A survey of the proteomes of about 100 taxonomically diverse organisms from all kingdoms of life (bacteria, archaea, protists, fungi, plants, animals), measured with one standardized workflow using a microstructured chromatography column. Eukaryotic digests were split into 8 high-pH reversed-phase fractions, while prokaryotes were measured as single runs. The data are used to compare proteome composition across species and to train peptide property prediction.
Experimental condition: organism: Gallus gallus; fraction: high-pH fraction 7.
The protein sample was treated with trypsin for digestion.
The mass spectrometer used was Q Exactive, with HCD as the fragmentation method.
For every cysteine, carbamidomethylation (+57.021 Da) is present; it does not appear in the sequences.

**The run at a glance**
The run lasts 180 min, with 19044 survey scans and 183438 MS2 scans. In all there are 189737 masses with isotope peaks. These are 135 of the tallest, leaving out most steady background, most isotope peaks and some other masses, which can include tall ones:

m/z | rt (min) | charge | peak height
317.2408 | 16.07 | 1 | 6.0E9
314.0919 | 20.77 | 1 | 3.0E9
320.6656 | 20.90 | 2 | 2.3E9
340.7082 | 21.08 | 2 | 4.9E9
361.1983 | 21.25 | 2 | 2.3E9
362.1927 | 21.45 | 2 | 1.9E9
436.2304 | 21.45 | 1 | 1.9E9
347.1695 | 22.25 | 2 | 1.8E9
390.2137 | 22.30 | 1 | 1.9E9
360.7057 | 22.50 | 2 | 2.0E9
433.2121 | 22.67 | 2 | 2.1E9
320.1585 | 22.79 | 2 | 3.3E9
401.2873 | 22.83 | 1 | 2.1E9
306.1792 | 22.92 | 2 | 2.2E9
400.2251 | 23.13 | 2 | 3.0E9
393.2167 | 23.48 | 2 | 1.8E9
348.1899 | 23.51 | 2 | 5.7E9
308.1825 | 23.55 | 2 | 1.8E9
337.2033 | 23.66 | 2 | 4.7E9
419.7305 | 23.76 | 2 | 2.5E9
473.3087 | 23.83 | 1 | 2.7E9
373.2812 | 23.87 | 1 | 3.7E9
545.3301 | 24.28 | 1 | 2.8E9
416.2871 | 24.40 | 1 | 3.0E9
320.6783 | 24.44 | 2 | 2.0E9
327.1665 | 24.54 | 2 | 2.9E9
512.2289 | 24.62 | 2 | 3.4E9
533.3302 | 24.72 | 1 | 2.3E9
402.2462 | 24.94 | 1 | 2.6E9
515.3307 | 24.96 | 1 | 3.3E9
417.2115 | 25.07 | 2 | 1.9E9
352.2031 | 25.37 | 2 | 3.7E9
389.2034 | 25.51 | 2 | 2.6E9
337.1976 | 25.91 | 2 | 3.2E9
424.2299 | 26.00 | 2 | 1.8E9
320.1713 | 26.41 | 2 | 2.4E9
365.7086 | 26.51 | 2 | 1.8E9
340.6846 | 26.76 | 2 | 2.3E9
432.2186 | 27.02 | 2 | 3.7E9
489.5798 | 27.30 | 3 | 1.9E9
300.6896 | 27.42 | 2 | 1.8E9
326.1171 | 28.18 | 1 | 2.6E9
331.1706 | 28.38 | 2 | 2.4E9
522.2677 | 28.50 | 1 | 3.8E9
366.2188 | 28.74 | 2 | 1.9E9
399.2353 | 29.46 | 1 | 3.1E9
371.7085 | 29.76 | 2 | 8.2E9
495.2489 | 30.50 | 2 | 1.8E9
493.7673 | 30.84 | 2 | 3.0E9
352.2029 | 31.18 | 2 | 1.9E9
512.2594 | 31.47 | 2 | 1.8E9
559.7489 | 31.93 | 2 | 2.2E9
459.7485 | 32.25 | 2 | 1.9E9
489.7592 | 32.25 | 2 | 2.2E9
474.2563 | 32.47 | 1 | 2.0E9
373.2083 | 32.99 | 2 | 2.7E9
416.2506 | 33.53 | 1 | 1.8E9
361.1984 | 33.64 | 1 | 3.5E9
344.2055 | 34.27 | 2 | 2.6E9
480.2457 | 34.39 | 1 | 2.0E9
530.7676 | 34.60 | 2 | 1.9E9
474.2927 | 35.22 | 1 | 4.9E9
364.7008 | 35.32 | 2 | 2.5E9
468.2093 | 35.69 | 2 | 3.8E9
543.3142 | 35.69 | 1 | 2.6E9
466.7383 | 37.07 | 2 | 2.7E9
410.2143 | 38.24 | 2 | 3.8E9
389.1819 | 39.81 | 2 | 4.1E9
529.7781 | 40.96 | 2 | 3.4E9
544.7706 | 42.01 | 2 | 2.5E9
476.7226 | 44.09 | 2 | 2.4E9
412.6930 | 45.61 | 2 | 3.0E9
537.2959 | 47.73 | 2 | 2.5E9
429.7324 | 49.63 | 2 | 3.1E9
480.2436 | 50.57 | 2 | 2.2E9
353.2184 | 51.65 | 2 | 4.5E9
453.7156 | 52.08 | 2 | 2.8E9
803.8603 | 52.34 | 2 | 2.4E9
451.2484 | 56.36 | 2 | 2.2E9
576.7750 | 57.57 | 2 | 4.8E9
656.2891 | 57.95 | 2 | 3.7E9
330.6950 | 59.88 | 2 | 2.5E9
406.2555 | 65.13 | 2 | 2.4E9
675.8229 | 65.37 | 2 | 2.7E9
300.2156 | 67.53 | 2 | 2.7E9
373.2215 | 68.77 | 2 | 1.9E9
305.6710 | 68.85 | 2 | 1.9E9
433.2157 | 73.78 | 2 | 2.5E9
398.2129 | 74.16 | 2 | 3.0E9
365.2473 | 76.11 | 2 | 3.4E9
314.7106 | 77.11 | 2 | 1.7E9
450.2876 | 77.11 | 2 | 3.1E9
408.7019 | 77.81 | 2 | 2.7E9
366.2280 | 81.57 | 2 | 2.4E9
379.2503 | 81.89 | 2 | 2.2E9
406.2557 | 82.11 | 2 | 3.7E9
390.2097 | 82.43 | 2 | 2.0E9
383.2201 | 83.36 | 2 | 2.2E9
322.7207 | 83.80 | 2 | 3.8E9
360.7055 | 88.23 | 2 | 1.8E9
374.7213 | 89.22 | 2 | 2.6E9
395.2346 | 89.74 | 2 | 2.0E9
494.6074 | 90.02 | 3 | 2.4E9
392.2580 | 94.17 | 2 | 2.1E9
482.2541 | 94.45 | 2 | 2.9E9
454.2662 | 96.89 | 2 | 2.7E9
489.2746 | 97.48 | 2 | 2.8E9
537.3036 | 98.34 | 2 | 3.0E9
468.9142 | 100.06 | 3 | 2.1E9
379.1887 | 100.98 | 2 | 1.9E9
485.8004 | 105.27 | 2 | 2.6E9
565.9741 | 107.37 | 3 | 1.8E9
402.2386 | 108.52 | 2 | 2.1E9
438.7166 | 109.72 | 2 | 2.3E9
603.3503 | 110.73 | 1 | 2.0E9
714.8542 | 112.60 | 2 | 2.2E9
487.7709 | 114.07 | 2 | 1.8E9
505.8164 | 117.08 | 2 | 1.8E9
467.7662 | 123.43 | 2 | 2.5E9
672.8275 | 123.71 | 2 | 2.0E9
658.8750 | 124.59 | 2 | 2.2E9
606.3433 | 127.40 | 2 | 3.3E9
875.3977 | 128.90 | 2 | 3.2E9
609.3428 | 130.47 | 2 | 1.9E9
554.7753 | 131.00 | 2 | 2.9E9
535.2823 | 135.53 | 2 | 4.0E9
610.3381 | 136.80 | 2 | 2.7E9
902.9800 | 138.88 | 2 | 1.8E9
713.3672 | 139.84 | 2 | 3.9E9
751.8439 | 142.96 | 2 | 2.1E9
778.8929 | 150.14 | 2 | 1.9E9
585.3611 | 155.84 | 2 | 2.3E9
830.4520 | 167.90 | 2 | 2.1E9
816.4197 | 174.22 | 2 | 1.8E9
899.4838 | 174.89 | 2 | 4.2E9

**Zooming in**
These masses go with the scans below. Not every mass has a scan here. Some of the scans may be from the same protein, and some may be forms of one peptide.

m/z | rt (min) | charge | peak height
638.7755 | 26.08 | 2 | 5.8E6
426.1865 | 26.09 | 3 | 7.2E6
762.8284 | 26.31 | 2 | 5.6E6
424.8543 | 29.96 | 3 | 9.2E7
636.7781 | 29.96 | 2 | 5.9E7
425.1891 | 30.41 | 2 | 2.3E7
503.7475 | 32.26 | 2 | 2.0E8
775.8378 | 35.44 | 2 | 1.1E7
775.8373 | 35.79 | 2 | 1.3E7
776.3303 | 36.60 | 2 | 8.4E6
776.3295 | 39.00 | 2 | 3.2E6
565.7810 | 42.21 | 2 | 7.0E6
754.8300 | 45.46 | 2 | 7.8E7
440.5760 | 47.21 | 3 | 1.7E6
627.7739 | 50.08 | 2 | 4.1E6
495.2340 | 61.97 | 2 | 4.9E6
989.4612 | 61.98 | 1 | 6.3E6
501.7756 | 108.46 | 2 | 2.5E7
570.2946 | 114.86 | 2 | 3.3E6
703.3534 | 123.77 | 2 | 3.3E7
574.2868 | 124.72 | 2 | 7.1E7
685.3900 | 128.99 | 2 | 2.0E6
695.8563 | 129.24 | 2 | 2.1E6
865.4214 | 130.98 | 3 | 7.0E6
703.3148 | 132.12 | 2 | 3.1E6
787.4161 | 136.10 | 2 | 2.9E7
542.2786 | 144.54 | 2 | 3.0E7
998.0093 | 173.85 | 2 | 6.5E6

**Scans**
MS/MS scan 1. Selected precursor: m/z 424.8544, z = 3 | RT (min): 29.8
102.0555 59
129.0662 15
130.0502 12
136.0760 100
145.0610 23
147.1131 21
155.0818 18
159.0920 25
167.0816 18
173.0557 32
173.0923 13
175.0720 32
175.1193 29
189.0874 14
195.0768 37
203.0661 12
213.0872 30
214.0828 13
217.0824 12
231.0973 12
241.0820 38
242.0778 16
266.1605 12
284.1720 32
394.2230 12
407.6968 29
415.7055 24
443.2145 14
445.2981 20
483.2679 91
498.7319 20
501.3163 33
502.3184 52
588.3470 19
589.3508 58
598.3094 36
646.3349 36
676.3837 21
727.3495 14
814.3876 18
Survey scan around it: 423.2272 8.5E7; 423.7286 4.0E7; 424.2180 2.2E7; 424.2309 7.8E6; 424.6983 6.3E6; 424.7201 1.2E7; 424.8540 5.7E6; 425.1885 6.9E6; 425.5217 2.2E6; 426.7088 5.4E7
Ion assignments:
147.1131  y1 +K
284.1720  y2 +H
598.3094  y4 +WQ
727.3495  y5 +E
814.3876  y6 +S
407.6968  y6++
443.2145  y7++ +A
266.1605  y2-H2O
394.2230  y3-H2O
498.7319  y8-H2O++
241.0820  b2-H2O
102.0555  a1
231.0973  a2
159.0920  imm W
Potential peptides:
1. EEEASEWQHK: 99%

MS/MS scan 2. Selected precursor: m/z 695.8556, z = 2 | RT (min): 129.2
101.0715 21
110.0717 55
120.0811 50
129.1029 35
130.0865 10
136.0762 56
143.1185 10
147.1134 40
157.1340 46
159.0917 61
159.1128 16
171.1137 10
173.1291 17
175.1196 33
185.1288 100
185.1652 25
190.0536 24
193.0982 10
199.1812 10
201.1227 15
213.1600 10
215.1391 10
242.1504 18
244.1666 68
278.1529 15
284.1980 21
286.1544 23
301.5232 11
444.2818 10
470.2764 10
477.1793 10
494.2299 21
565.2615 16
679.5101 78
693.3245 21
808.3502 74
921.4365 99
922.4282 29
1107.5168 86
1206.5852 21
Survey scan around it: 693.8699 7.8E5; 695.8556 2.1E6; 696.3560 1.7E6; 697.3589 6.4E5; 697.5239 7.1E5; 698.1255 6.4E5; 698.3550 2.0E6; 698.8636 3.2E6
Ion assignments:
147.1134  y1 +K
278.1529  y2 +M
494.2299  y4 +SE
565.2615  y5 +A
693.3245  y6 +Q
808.3502  y7 +D
921.4365  y8 +L
1107.5168  y9 +W
1206.5852  y10 +V
185.1288  b2 +LA
284.1980  b3 +V
470.2764  b4 +W
129.1029  y1-H2O
130.0865  y1-NH3
157.1340  a2
143.1185  internal AV-CO
171.1137  internal AV
286.1544  internal VW
101.0715  imm Q
159.0917  imm W
Potential peptides:
1. LAVWLDQASEMK: 99%

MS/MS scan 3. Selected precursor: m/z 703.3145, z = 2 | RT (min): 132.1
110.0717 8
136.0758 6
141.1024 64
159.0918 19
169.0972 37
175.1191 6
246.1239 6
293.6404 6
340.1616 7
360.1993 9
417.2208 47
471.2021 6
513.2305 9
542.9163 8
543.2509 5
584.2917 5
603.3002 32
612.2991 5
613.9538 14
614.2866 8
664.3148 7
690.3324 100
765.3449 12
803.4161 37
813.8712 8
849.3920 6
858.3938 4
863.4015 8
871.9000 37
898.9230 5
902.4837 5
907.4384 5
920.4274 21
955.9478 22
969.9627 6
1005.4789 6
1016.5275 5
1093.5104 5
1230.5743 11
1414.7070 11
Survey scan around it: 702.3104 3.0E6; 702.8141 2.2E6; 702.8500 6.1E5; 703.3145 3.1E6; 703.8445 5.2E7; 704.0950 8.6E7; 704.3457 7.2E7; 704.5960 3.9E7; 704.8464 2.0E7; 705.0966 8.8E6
Ion assignments: no assignments
Potential peptides: unassigned

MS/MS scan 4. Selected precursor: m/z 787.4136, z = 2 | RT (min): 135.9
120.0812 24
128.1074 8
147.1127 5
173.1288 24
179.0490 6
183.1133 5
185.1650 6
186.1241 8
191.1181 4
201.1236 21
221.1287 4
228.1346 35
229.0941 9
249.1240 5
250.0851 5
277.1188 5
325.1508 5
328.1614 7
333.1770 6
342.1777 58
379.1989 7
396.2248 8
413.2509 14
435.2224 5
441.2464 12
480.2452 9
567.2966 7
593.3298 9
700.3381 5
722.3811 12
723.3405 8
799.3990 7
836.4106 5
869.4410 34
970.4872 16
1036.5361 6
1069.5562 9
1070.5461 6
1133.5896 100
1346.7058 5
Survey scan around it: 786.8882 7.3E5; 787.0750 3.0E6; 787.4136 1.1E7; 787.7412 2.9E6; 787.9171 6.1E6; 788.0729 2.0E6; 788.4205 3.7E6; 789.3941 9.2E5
Ion assignments:
147.1127  y1 +K
723.3405  y6
836.4106  y7 +L
1036.5361  y9 +SL
1133.5896  y10 +P
567.2966  y10++
1346.7058  y12 +NV
228.1346  b2 +IN
342.1777  b3 +N
441.2464  b4 +V
325.1508  b3-NH3
413.2509  a4
173.1288  internal SL-CO
183.1133  internal SL-H2O
201.1236  internal SL
229.0941  internal NN
328.1614  internal NNV
700.3381  internal PSLLCE
Potential peptides:
1. INNVPSLLCEVSTK: 99%

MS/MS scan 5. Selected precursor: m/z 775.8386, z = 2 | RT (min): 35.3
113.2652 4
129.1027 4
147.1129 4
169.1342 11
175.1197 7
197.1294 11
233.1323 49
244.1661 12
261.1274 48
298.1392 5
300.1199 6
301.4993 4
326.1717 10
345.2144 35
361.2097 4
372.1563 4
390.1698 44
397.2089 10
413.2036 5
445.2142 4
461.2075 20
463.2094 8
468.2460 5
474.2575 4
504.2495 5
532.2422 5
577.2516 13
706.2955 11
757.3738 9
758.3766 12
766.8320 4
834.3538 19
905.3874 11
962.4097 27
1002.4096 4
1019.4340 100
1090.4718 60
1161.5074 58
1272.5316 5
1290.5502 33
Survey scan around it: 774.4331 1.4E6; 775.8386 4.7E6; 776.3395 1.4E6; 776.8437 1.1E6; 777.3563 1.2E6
Ion assignments:
175.1197  y1 +R
463.2094  y4 +GCA
577.2516  y5 +N
706.2955  y6 +E
834.3538  y7 +Q
905.3874  y8 +A
962.4097  y9 +G
1019.4340  y10 +G
1090.4718  y11 +A
1161.5074  y12 +A
1290.5502  y13 +E
261.1274  b2 +M[Oxidation]L
390.1698  b3 +E
461.2075  b4 +A
532.2422  b5 +A
1002.4096  y10-NH3
1272.5316  y13-H2O
197.1294  b2-CH4SO
326.1717  b3-CH4SO
372.1563  b3-H2O
397.2089  b4-CH4SO
468.2460  b5-CH4SO
233.1323  a2
504.2495  a5
766.8320  parent-H2O++
Potential peptides:
1. M[Oxidation]LEAAGGAQENGCAR: 99%

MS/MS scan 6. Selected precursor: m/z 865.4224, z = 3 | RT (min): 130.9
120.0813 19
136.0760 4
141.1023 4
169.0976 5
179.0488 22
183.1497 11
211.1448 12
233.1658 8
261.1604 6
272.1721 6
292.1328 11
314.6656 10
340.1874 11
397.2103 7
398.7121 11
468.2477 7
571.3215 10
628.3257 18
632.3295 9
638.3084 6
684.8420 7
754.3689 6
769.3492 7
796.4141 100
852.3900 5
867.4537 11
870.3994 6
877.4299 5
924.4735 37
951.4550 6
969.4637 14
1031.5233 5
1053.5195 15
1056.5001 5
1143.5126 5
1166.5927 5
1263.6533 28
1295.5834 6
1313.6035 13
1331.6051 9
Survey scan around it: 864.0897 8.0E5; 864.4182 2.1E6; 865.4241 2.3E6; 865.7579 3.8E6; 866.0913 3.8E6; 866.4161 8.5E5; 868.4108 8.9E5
Ion assignments:
272.1721  y2 +PR
628.3257  y5 +PQM
314.6656  y5++
796.4141  y7 +PA
398.7121  y7++
867.4537  y8 +A
924.4735  y9 +G
1053.5195  y10 +E
1166.5927  y11 +L
1263.6533  y12 +P
632.3295  y12++
638.3084  b6
769.3492  b7 +M
870.3994  b8 +T
969.4637  b9 +V
1056.5001  b10 +S
1331.6051  b13 +SST
852.3900  b8-H2O
951.4550  b9-H2O
1313.6035  b13-H2O
141.1023  internal AP-CO
169.0976  internal AP
183.1497  internal PL-CO
211.1448  internal PL
340.1874  internal PLE
397.2103  internal PLEG
468.2477  internal PLEGA
Potential peptides:
1. MHAGQLMTVSSSTPLEGAPAPQMPR: 99%

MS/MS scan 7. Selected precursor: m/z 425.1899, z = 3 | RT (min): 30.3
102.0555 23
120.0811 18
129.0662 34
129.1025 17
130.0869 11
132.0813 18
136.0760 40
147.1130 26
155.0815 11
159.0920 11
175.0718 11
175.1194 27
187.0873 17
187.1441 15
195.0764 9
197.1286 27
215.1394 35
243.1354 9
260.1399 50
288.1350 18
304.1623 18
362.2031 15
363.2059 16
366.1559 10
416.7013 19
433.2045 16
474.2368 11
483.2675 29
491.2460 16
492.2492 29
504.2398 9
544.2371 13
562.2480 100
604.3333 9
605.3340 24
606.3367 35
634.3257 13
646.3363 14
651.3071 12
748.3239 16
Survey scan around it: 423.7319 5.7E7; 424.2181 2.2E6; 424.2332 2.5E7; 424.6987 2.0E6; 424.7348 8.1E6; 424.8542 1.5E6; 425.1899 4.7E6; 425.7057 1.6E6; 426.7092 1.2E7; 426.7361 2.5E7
Ion assignments:
147.1130  y1 +K
129.1025  y1-H2O
130.0869  y1-NH3
102.0555  a1
159.0920  imm W
Potential peptides:
1. EEEASEWQHK as its M+1 isotope: 35%
2. other: 65%

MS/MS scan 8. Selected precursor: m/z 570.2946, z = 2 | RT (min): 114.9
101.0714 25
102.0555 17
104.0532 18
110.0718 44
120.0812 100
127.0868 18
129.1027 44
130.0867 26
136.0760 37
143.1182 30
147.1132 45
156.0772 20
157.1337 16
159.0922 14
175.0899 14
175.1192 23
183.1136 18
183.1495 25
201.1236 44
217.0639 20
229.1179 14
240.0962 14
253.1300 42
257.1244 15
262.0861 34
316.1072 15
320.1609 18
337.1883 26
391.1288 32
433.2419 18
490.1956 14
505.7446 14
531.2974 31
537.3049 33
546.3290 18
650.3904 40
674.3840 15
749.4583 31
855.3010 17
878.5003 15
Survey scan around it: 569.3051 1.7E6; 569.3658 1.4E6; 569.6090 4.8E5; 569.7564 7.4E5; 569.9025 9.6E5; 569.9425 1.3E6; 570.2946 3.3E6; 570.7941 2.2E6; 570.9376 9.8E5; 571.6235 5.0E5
Ion assignments:
147.1132  y1 +K
537.3049  y4 +NYI
650.3904  y5 +L
749.4583  y6 +V
878.5003  y7 +E
262.0861  b2 +M[Oxidation]N
391.1288  b3 +E
490.1956  b4 +V
129.1027  y1-H2O
130.0867  y1-NH3
102.0555  imm E
104.0532  imm M
136.0760  imm Y
Potential peptides:
1. M[Oxidation]NEVLNYIK: 99%

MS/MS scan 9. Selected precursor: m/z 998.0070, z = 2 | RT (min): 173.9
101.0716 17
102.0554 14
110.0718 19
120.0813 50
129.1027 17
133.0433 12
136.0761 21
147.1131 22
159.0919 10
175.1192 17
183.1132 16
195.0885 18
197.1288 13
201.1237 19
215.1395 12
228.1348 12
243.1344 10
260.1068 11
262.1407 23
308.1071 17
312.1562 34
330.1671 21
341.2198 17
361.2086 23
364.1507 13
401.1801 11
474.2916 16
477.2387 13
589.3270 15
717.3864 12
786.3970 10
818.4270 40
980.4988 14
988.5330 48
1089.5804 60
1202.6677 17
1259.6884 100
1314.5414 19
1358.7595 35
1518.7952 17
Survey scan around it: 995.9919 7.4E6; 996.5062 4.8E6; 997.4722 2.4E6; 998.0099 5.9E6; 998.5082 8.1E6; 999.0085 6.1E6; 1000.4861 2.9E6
Ion assignments:
147.1131  y1 +K
262.1407  y2 +D
361.2086  y3 +V
474.2916  y4 +I
589.3270  y5 +D
717.3864  y6 +Q
818.4270  y7 +T
988.5330  y9 +GI
1089.5804  y10 +T
1202.6677  y11 +L
1259.6884  y12 +G
1358.7595  y13 +V
1518.7952  y14 +C
201.1237  b2 +LS
330.1671  b3 +E
477.2387  b4 +F
129.1027  y1-H2O
183.1132  b2-H2O
312.1562  b3-H2O
197.1288  internal LT-H2O
215.1395  internal LT
260.1068  internal CV
308.1071  internal FC
364.1507  internal SEF
101.0716  imm Q
102.0554  imm E
120.0813  imm F
133.0433  imm C(cam)
Potential peptides:
1. LSEFCVGLTGITQDIVDK: 99%

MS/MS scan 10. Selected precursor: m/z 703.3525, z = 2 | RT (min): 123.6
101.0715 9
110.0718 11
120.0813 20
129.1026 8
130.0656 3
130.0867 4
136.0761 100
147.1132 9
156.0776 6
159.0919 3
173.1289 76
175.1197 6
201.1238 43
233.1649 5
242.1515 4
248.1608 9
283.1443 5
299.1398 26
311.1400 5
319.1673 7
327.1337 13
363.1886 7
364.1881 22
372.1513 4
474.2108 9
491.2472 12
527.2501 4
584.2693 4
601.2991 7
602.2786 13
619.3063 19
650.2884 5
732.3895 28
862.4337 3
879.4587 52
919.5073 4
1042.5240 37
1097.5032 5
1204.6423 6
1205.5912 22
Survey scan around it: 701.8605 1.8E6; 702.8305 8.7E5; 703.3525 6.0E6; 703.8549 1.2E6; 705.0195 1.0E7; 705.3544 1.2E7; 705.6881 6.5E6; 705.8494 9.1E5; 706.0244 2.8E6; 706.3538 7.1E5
Ion assignments:
147.1132  y1 +K
248.1608  y2 +T
363.1886  y3 +D
491.2472  y4 +Q
619.3063  y5 +Q
732.3895  y6 +I
879.4587  y7 +F
1042.5240  y8 +Y
1205.5912  y9 +Y
201.1238  b2 +SL
364.1881  b3 +Y
527.2501  b4 +Y
129.1026  y1-H2O
130.0867  y1-NH3
601.2991  y5-H2O
602.2786  y5-NH3
862.4337  y7-NH3
173.1289  a2
242.1515  internal IQ
283.1443  internal YF-CO
299.1398  internal YY-CO
311.1400  internal YF
327.1337  internal YY
372.1513  internal QQD
101.0715  imm Q
120.0813  imm F
136.0761  imm Y
Potential peptides:
1. SLYYFIQQDTK: 99%

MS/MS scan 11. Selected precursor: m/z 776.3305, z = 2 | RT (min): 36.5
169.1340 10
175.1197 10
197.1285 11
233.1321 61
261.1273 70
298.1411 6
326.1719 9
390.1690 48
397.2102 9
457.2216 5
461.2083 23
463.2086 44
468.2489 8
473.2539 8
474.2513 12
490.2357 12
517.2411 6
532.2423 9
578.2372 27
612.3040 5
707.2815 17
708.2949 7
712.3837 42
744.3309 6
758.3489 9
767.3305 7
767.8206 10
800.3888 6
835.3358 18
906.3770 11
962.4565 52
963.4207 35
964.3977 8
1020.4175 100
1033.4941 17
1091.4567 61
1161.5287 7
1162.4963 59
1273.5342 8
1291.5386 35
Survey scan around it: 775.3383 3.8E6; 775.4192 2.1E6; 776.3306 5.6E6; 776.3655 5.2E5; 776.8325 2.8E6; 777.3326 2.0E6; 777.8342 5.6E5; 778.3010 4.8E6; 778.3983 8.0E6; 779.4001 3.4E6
Compared with scan 5, the neutral mass is about 0.98 Da heavier. Recurring here: scan 5's b2, b3, b4, b5, y1 and y4. Moved by the same mass: that scan's y5 to 578.2372, y6 to 707.2815, y7 to 835.3358, y8 to 906.3770, y10 to 1020.4175.
Ion assignments:
175.1197  y1 +R
463.2086  y4 +GCA
578.2372  y5 +N[Deamidated]
707.2815  y6 +E
835.3358  y7 +Q
906.3770  y8 +A
1020.4175  y10 +GG
1091.4567  y11 +A
1162.4963  y12 +A
1291.5386  y13 +E
261.1273  b2 +M[Oxidation]L
390.1690  b3 +E
461.2083  b4 +A
532.2423  b5 +A
1273.5342  y13-H2O
197.1285  b2-CH4SO
326.1719  b3-CH4SO
397.2102  b4-CH4SO
468.2489  b5-CH4SO
233.1321  a2
744.3309  parent-CH4SO++
767.3305  parent-H2O++
767.8206  parent-NH3++
Potential peptides:
1. M[Oxidation]LEAAGGAQEN[Deamidated]GCAR: 99%

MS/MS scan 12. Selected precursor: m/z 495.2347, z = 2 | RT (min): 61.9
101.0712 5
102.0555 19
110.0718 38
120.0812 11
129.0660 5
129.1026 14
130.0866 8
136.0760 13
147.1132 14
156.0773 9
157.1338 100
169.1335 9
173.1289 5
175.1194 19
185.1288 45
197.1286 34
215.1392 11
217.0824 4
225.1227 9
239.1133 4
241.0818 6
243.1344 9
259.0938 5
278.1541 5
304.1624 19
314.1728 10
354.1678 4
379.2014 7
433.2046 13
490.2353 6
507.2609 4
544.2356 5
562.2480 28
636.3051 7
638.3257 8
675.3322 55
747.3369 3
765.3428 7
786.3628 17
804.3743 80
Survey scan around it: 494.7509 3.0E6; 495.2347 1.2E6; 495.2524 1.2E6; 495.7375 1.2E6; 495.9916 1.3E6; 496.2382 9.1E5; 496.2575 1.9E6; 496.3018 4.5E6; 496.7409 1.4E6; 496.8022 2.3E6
Ion assignments:
147.1132  y1 +K
278.1541  y2 +M
379.2014  y3 +T
507.2609  y4 +Q
636.3051  y5 +E
765.3428  y6 +E
225.1227  b2 +[Gln->pyro-Glu]-QI
354.1678  b3 +E
129.1026  y1-H2O
130.0866  y1-NH3
490.2353  y4-NH3
747.3369  y6-H2O
197.1286  a2
101.0712  imm Q
102.0555  imm E
Potential peptides:
1. [Gln->pyro-Glu]-QIEEQTMK: 99%

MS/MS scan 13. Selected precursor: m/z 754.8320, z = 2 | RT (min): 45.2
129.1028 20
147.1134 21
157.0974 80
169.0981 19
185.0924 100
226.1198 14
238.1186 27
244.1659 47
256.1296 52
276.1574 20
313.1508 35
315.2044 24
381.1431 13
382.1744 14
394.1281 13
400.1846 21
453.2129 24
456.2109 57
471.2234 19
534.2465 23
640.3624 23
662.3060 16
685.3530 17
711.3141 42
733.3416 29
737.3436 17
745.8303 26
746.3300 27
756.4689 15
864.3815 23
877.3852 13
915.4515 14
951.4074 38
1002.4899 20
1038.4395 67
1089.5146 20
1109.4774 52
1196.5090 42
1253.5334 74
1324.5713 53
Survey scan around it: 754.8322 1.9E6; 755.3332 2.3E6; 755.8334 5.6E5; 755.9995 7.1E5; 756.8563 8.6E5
Ion assignments:
147.1134  y1 +K
276.1574  y2 +E
534.2465  y4 +EE
662.3060  y5 +Q
733.3416  y6 +A
864.3815  y7 +M
951.4074  y8 +S
1038.4395  y9 +S
1109.4774  y10 +A
1196.5090  y11 +S
1253.5334  y12 +G
1324.5713  y13 +A
711.3141  y14++ +P
185.0924  b2 +SP
256.1296  b3 +A
313.1508  b4 +G
400.1846  b5 +S
471.2234  b6 +A
129.1028  y1-H2O
238.1186  b3-H2O
382.1744  b5-H2O
453.2129  b6-H2O
157.0974  a2
745.8303  parent-H2O++
746.3300  parent-NH3++
169.0981  internal PA
226.1198  internal PAG
Potential peptides:
1. SPAGSASSMAQEEEK: 99%

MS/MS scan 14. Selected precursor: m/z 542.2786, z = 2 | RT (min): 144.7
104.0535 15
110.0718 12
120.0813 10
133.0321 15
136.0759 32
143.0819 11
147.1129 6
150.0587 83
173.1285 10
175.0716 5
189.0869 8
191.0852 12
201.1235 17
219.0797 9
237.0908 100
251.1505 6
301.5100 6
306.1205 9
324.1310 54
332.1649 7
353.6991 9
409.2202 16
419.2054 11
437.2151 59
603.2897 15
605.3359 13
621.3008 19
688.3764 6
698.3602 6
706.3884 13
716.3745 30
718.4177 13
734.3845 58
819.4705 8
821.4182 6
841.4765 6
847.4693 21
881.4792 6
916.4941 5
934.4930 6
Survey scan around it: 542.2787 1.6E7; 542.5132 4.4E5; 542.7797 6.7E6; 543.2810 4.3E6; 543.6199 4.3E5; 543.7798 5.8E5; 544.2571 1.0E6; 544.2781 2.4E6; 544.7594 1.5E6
Ion assignments:
150.0587  y1 +M
237.0908  y2 +S
324.1310  b3 +EGH
437.2151  b4 +L
621.3008  b6 +PS
734.3845  b7 +I
847.4693  b8 +L
934.4930  b9 +S
219.0797  y2-H2O
332.1649  y3-H2O
306.1205  b3-H2O
419.2054  b4-H2O
603.2897  b6-H2O
716.3745  b7-H2O
916.4941  b9-H2O
409.2202  a4
706.3884  a7
819.4705  a8
173.1285  internal SI-CO
201.1235  internal SI
251.1505  internal HL
104.0535  imm M
110.0718  imm H
Potential peptides:
1. EGHLPSILSM: 98%

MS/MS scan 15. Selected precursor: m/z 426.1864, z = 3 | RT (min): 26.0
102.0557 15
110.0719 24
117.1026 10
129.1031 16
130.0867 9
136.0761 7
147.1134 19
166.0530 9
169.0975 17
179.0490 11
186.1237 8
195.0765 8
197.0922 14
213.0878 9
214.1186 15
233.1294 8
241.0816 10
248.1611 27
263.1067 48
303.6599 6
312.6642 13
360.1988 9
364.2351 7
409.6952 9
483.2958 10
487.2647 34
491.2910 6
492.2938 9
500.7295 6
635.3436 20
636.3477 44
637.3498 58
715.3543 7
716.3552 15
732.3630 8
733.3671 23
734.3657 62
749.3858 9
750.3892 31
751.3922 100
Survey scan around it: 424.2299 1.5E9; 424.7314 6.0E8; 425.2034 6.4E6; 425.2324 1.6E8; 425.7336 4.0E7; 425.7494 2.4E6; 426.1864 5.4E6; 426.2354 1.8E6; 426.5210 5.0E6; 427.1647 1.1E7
Ion assignments:
147.1134  y1 +K
409.6952  y6++
129.1031  y1-H2O
130.0867  y1-NH3
500.7295  y8-H2O++
241.0816  b2-H2O
102.0557  a1
110.0719  imm H
Potential peptides:
1. EEEASEW[Trp->Kynurenin]QHK: 35%
2. other: 65%

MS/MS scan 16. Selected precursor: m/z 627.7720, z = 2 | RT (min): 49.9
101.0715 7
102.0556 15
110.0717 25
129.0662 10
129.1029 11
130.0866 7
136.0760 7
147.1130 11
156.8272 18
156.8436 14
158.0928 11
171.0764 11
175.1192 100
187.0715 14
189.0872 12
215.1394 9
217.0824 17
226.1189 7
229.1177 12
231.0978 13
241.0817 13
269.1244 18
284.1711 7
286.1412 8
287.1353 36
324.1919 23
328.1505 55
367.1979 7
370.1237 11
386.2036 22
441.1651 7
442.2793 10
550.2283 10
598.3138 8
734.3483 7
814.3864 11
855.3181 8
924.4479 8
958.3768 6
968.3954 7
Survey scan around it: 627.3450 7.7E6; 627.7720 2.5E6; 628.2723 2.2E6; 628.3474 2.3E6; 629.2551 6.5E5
Ion assignments:
147.1130  y1 +K
284.1711  y2 +H
598.3138  y4 +WQ
814.3864  y6 +SE
370.1237  b3 +EEE[Dehydrated]
441.1651  b4 +A
129.1029  y1-H2O
130.0866  y1-NH3
241.0817  b2-H2O
102.0556  a1
231.0978  a2
101.0715  imm Q
110.0717  imm H
Potential peptides:
1. EEE[Dehydrated]ASEWQHK: 30%
2. EE[Dehydrated]EASEWQHK: 25%
3. E[Dehydrated]EEASEWQHK: 25%
4. other: 20%
The site of the modification is ambiguous.

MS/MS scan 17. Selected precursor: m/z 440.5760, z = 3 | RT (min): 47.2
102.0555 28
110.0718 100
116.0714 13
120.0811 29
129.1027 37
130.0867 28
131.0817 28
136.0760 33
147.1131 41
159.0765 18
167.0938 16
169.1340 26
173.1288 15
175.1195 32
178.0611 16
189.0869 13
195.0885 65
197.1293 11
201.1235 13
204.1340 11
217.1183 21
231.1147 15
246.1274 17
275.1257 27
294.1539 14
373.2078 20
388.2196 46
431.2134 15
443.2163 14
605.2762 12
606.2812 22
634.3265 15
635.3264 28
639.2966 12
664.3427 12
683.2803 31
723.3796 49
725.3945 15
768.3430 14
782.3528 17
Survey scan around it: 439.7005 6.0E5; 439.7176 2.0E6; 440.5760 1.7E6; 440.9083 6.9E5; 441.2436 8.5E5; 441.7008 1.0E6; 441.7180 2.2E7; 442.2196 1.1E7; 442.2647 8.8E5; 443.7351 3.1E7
Ion assignments:
147.1131  y1 +K
204.1340  y2 +G
388.2196  y4 +PS
725.3945  y7 +SIH
195.0885  b2 +GH
294.1539  b3 +V
129.1027  y1-H2O
130.0867  y1-NH3
664.3427  b7-H2O
167.0938  a2
110.0718  imm H
Potential peptides:
1. GHVTSLSIHPSGK: 99%

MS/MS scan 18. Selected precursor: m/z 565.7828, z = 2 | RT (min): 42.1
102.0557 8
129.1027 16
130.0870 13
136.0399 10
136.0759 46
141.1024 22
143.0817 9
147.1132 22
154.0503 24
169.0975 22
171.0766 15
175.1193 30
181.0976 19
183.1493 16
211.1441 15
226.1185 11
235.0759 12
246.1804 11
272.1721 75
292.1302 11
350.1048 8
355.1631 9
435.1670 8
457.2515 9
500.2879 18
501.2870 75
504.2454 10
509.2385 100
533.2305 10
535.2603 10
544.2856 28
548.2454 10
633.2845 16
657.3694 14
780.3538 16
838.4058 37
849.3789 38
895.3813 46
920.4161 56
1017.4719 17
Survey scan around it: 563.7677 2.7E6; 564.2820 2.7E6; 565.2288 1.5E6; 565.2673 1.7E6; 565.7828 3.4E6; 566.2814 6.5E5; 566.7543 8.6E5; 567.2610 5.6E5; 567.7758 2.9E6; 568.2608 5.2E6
Ion assignments:
147.1132  y1 +K
246.1804  y2 +V
535.2603  y4 +CE
849.3789  y7 +GQE
920.4161  y8 +A
1017.4719  y9 +P
509.2385  y9++
211.1441  b2 +LP
129.1027  y1-H2O
130.0870  y1-NH3
183.1493  a2
226.1185  internal PAG
102.0557  imm E
Potential peptides:
1. LPAGQECEVK: 90%

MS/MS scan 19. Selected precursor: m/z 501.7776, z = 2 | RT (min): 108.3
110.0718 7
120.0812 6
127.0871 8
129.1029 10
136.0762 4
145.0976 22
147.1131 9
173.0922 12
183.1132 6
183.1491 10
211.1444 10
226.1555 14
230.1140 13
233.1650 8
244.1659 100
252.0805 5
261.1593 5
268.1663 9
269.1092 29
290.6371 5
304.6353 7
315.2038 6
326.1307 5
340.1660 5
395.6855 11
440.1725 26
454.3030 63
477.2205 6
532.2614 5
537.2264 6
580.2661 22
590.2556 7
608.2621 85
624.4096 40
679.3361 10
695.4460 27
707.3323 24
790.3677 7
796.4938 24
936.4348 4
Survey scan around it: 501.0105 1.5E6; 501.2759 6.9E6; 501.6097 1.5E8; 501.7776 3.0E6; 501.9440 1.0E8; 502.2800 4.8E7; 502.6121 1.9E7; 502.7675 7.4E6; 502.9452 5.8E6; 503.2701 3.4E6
Ion assignments:
147.1131  y1 +K
261.1593  y2 +N
129.1029  y1-H2O
Potential peptides:
1. VWNLDLNK as its M+1 isotope: 30%
2. TRAREQNK: 5%
3. other: 65%
More than one sequence is compatible with the scan.

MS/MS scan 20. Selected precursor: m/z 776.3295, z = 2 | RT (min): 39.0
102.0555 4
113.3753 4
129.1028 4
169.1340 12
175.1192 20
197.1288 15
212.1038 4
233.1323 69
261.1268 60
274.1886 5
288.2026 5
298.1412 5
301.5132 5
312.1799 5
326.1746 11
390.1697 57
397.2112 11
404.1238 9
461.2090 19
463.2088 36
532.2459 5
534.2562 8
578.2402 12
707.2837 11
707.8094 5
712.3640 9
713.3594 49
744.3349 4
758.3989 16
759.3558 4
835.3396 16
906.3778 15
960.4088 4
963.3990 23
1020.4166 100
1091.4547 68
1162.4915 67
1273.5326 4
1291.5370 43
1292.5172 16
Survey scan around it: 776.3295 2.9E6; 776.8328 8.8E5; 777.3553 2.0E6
Same precursor as scan 11, but 2 min later. Shared peaks include scan 11's y5, y6, y7, y8, y10, y11, y12 and y13.
Ion assignments:
175.1192  y1 +R
463.2088  y4 +GCA
578.2402  y5 +N[Deamidated]
707.2837  y6 +E
835.3396  y7 +Q
906.3778  y8 +A
963.3990  y9 +G
1020.4166  y10 +G
1091.4547  y11 +A
1162.4915  y12 +A
1291.5370  y13 +E
261.1268  b2 +M[Oxidation]L
390.1697  b3 +E
461.2090  b4 +A
532.2459  b5 +A
1273.5326  y13-H2O
197.1288  b2-CH4SO
326.1746  b3-CH4SO
397.2112  b4-CH4SO
233.1323  a2
744.3349  parent-CH4SO++
404.1238  internal N[Deamidated]GCA
102.0555  imm E
Potential peptides:
1. M[Oxidation]LEAAGGAQEN[Deamidated]GCAR: 99%

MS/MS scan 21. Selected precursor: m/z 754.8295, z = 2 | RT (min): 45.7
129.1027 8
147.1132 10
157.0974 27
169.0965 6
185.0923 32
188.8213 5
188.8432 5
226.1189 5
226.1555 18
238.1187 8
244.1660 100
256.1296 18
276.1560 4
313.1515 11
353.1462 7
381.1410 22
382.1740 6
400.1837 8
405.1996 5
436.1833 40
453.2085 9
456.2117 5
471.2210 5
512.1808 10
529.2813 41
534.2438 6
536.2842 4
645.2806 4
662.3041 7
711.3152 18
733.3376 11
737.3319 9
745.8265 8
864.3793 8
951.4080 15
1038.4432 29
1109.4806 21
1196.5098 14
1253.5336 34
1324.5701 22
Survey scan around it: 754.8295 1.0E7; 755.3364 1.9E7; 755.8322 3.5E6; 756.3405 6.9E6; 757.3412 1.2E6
The same precursor as scan 13. Shared peaks include that scan's y7, y8, y9, y10, y11, y12, y13 and y14++.
Ion assignments:
147.1132  y1 +K
276.1560  y2 +E
405.1996  y3 +E
534.2438  y4 +E
662.3041  y5 +Q
733.3376  y6 +A
864.3793  y7 +M
951.4080  y8 +S
1038.4432  y9 +S
1109.4806  y10 +A
1196.5098  y11 +S
1253.5336  y12 +G
1324.5701  y13 +A
711.3152  y14++ +P
185.0923  b2 +SP
256.1296  b3 +A
313.1515  b4 +G
400.1837  b5 +S
471.2210  b6 +A
645.2806  b8 +SS
129.1027  y1-H2O
238.1187  b3-H2O
382.1740  b5-H2O
453.2085  b6-H2O
157.0974  a2
745.8265  parent-H2O++
169.0965  internal PA
226.1189  internal PAG
Potential peptides:
1. SPAGSASSMAQEEEK: 99%

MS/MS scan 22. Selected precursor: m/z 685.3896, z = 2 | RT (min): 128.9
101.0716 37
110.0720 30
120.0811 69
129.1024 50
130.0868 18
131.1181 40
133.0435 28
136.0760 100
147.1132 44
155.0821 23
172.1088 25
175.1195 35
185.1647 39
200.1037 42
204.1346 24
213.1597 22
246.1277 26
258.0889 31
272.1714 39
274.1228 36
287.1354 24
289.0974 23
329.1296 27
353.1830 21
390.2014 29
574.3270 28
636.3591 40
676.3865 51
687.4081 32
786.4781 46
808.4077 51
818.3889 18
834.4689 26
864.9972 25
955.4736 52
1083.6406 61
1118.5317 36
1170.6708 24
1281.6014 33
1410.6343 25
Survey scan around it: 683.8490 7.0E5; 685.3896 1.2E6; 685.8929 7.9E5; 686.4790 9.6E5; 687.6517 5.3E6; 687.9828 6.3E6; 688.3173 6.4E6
Ion assignments:
147.1132  y1 +K
390.2014  y4 +AGN[Deamidated]
574.3270  y6 +AL
687.4081  y7 +I
786.4781  y8 +V
1083.6406  y11 +PSI
1170.6708  y12 +S
200.1037  b2 +QA
287.1354  b3 +S
129.1024  y1-H2O
130.0868  y1-NH3
101.0716  a1
172.1088  a2
676.3865  parent-H2O++
Potential peptides:
1. QASPSIVIALAGN[Deamidated]K: 95%

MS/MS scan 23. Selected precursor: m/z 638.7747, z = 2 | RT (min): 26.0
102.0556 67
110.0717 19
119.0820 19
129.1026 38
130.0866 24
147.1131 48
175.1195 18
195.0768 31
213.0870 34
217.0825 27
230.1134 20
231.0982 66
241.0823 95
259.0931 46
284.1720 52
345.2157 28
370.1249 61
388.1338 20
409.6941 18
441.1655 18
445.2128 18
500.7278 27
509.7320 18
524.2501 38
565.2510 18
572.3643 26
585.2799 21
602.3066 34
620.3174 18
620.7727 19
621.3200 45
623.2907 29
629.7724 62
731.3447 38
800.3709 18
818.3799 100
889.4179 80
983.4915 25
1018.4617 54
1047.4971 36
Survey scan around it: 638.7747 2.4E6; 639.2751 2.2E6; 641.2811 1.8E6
Compared with scan 1, the neutral mass is about 3.99 Da heavier. Recurring here: scan 1's y1 and y2. Shifted by that mass, divided by the ion's charge: scan 1's y4 to 602.3066, y5 to 731.3447, y6 to 818.3799, y6++ to 409.6941, y7++ to 445.2128.
Ion assignments:
147.1131  y1 +K
284.1720  y2 +H
602.3066  y4 +W[Trp->Kynurenin]Q
731.3447  y5 +E
818.3799  y6 +S
409.6941  y6++
889.4179  y7 +A
445.2128  y7++
1018.4617  y8 +E
509.7320  y8++
259.0931  b2 +EE
388.1338  b3 +E
129.1026  y1-H2O
130.0866  y1-NH3
585.2799  y4-NH3
800.3709  y6-H2O
500.7278  y8-H2O++
565.2510  y9-H2O++
241.0823  b2-H2O
370.1249  b3-H2O
441.1655  b4-H2O
102.0556  a1
231.0982  a2
629.7724  parent-H2O++
217.0825  internal SE
110.0717  imm H
Potential peptides:
1. EEEASEW[Trp->Kynurenin]QHK: 90%

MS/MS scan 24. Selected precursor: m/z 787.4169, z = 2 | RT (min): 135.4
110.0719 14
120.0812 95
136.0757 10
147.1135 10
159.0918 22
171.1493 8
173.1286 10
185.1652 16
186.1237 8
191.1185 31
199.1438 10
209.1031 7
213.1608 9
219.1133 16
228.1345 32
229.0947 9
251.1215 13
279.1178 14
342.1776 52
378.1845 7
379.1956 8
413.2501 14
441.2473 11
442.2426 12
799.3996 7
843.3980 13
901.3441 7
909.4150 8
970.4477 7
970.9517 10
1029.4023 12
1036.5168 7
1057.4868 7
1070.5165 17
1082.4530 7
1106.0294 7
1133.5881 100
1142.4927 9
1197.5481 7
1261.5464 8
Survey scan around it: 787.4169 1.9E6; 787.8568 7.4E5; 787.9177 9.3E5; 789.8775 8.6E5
Same precursor as scan 4. Recurring here: scan 4's b2, b3, b4, y1 and y10.
Ion assignments:
147.1135  y1 +K
1133.5881  y10
228.1345  b2 +IN
342.1776  b3 +N
441.2473  b4 +V
413.2501  a4
Potential peptides:
1. INNVPSLLCEVSTK: 90%

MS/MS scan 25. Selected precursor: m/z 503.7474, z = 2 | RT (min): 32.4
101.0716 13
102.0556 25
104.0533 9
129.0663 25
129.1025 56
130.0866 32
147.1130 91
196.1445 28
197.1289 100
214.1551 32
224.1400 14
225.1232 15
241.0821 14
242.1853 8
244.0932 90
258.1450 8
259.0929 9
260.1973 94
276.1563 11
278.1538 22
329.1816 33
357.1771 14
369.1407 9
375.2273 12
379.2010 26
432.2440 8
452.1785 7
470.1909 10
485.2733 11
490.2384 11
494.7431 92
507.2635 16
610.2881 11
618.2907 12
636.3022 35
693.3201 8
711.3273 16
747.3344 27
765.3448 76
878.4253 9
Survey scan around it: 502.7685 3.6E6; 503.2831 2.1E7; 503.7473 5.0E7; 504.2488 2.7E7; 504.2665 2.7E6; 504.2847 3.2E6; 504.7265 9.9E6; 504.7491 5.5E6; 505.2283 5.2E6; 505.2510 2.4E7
Relative to scan 12, this peptide measures about 17.03 Da heavier. Recurring here: scan 12's y1, y2, y3, y4, y5 and y6.
Ion assignments:
147.1130  y1 +K
278.1538  y2 +M
379.2010  y3 +T
507.2635  y4 +Q
636.3022  y5 +E
765.3448  y6 +E
878.4253  y7 +I
129.1025  y1-H2O
130.0866  y1-NH3
490.2384  y4-NH3
618.2907  y5-H2O
747.3344  y6-H2O
224.1400  b2-H2O
225.1232  b2-NH3
610.2881  b5-H2O
711.3273  b6-H2O
101.0716  a1
214.1551  a2
494.7431  parent-H2O++
241.0821  internal EE-H2O
259.0929  internal EE
102.0556  imm E
104.0533  imm M
Potential peptides:
1. QIEEQTMK: 99%

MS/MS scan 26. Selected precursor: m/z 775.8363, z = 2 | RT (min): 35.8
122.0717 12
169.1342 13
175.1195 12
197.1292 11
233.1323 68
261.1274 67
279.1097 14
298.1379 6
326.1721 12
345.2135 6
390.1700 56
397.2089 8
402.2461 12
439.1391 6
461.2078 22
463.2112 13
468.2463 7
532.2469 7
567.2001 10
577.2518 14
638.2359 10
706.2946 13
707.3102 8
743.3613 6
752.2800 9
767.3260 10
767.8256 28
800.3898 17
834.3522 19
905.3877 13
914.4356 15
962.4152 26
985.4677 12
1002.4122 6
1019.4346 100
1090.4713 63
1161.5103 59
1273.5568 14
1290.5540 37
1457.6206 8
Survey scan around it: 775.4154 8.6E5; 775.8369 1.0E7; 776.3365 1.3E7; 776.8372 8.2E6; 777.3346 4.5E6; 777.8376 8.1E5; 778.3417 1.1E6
Same precursor as scan 5. Shared peaks include scan 5's y6, y7, y8, y9, y10, y11, y12 and y13.
Ion assignments:
175.1195  y1 +R
463.2112  y4 +GCA
577.2518  y5 +N
706.2946  y6 +E
834.3522  y7 +Q
905.3877  y8 +A
962.4152  y9 +G
1019.4346  y10 +G
1090.4713  y11 +A
1161.5103  y12 +A
1290.5540  y13 +E
261.1274  b2 +M[Oxidation]L
390.1700  b3 +E
461.2078  b4 +A
532.2469  b5 +A
1002.4122  y10-NH3
197.1292  b2-CH4SO
326.1721  b3-CH4SO
397.2089  b4-CH4SO
468.2463  b5-CH4SO
233.1323  a2
767.3260  parent-NH3++
Potential peptides:
1. M[Oxidation]LEAAGGAQENGCAR: 99%

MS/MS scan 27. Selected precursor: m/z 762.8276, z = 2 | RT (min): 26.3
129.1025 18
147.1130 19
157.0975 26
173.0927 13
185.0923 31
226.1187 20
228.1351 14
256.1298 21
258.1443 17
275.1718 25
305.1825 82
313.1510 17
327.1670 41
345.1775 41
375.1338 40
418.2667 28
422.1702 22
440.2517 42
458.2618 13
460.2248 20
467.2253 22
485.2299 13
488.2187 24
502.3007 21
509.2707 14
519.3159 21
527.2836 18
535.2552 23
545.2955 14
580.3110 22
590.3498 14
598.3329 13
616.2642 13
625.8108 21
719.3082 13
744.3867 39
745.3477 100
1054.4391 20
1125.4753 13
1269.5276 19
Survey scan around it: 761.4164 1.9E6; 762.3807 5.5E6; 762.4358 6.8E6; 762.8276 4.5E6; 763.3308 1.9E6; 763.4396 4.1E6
Relative to scan 13, the neutral mass is about 15.99 Da heavier. The peaks in common include scan 13's b2, b3, b4 and y1. Moved by the same mass, divided by the ion's charge: that scan's y9 to 1054.4391, y10 to 1125.4753, y12 to 1269.5276, y14++ to 719.3082.
Ion assignments:
147.1130  y1 +K
1054.4391  y9
1125.4753  y10 +A
1269.5276  y12 +GS
719.3082  y14++ +PA
185.0923  b2 +SP
256.1298  b3 +A
313.1510  b4 +G
129.1025  y1-H2O
258.1443  y2-H2O
157.0975  a2
228.1351  a3
226.1187  internal PAG
Potential peptides:
1. SPAGSASSM[Oxidation]AQEEEK: 99%

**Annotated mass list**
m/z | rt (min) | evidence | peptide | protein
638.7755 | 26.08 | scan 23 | EEEASEW[Trp->Kynurenin]QHK | RDX
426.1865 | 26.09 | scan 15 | EEEASEW[Trp->Kynurenin]QHK (only a guess) | RDX, if the peptide is right
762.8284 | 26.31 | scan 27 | SPAGSASSM[Oxidation]AQEEEK | SLC7A5
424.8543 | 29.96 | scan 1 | EEEASEWQHK | RDX
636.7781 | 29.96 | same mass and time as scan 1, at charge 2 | EEEASEWQHK | RDX
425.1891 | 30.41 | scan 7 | EEEASEWQHK as its M+1 isotope (only a guess) | RDX, if the peptide is right
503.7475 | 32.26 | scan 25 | QIEEQTMK | RDX
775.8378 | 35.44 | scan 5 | M[Oxidation]LEAAGGAQENGCAR | SLC7A5
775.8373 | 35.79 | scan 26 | M[Oxidation]LEAAGGAQENGCAR | SLC7A5
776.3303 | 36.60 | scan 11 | M[Oxidation]LEAAGGAQEN[Deamidated]GCAR | SLC7A5
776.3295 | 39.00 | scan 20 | M[Oxidation]LEAAGGAQEN[Deamidated]GCAR | SLC7A5
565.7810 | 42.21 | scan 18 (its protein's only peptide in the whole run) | LPAGQECEVK | chac2 (rests on one peptide)
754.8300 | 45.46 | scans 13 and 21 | SPAGSASSMAQEEEK | SLC7A5
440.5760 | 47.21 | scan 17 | GHVTSLSIHPSGK | PAK1IP1
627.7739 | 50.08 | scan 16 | EEE[Dehydrated]ASEWQHK (site uncertain) | RDX
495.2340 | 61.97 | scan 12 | [Gln->pyro-Glu]-QIEEQTMK | RDX
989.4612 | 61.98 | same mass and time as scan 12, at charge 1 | [Gln->pyro-Glu]-QIEEQTMK | RDX
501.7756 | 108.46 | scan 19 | VWNLDLNK as its M+1 isotope (only a guess) | PAK1IP1, if the peptide is right
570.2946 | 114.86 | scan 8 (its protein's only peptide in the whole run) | M[Oxidation]NEVLNYIK | ABCC5 (rests on one peptide)
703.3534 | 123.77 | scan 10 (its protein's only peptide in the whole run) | SLYYFIQQDTK | Anxa2 (rests on one peptide)
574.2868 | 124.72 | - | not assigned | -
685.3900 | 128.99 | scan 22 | QASPSIVIALAGN[Deamidated]K | RAB5B
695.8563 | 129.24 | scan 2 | LAVWLDQASEMK | PAK1IP1
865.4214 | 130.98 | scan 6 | MHAGQLMTVSSSTPLEGAPAPQMPR | ERI1
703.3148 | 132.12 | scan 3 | not assigned | -
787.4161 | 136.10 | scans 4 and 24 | INNVPSLLCEVSTK | PAK1IP1
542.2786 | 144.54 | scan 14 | EGHLPSILSM | SLC7A5
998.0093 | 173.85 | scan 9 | LSEFCVGLTGITQDIVDK | ERI1

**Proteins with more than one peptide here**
- Scans 1, 12, 16, 23 and 25: 2 peptides of Radixin (RDX, Q9PU45). These scans cover residues 353-360 and 439-448 of its 583 residues. Scans 7 and 15 may belong here too.
- Scans 2, 4, 17 and 24: 3 peptides of p21-activated protein kinase-interacting protein 1-like (PAK1IP1, Q5ZKU8). These scans cover residues 117-129, 274-287 and 293-304 of its 369 residues. Scan 19 may belong here too.
- Scans 5, 11, 13, 14, 20, 21, 26 and 27: 3 peptides of Solute carrier family 7 member 5 (SLC7A5, A0A8V0Y0Y6). These scans cover residues 15-29, 35-49 and 375-384 of its 553 residues.
- Scans 6 and 9: 2 peptides of 3'-5' exoribonuclease 1 (ERI1, A0A8V0XCA0). These scans cover residues 161-178 and 301-325 of its 328 residues.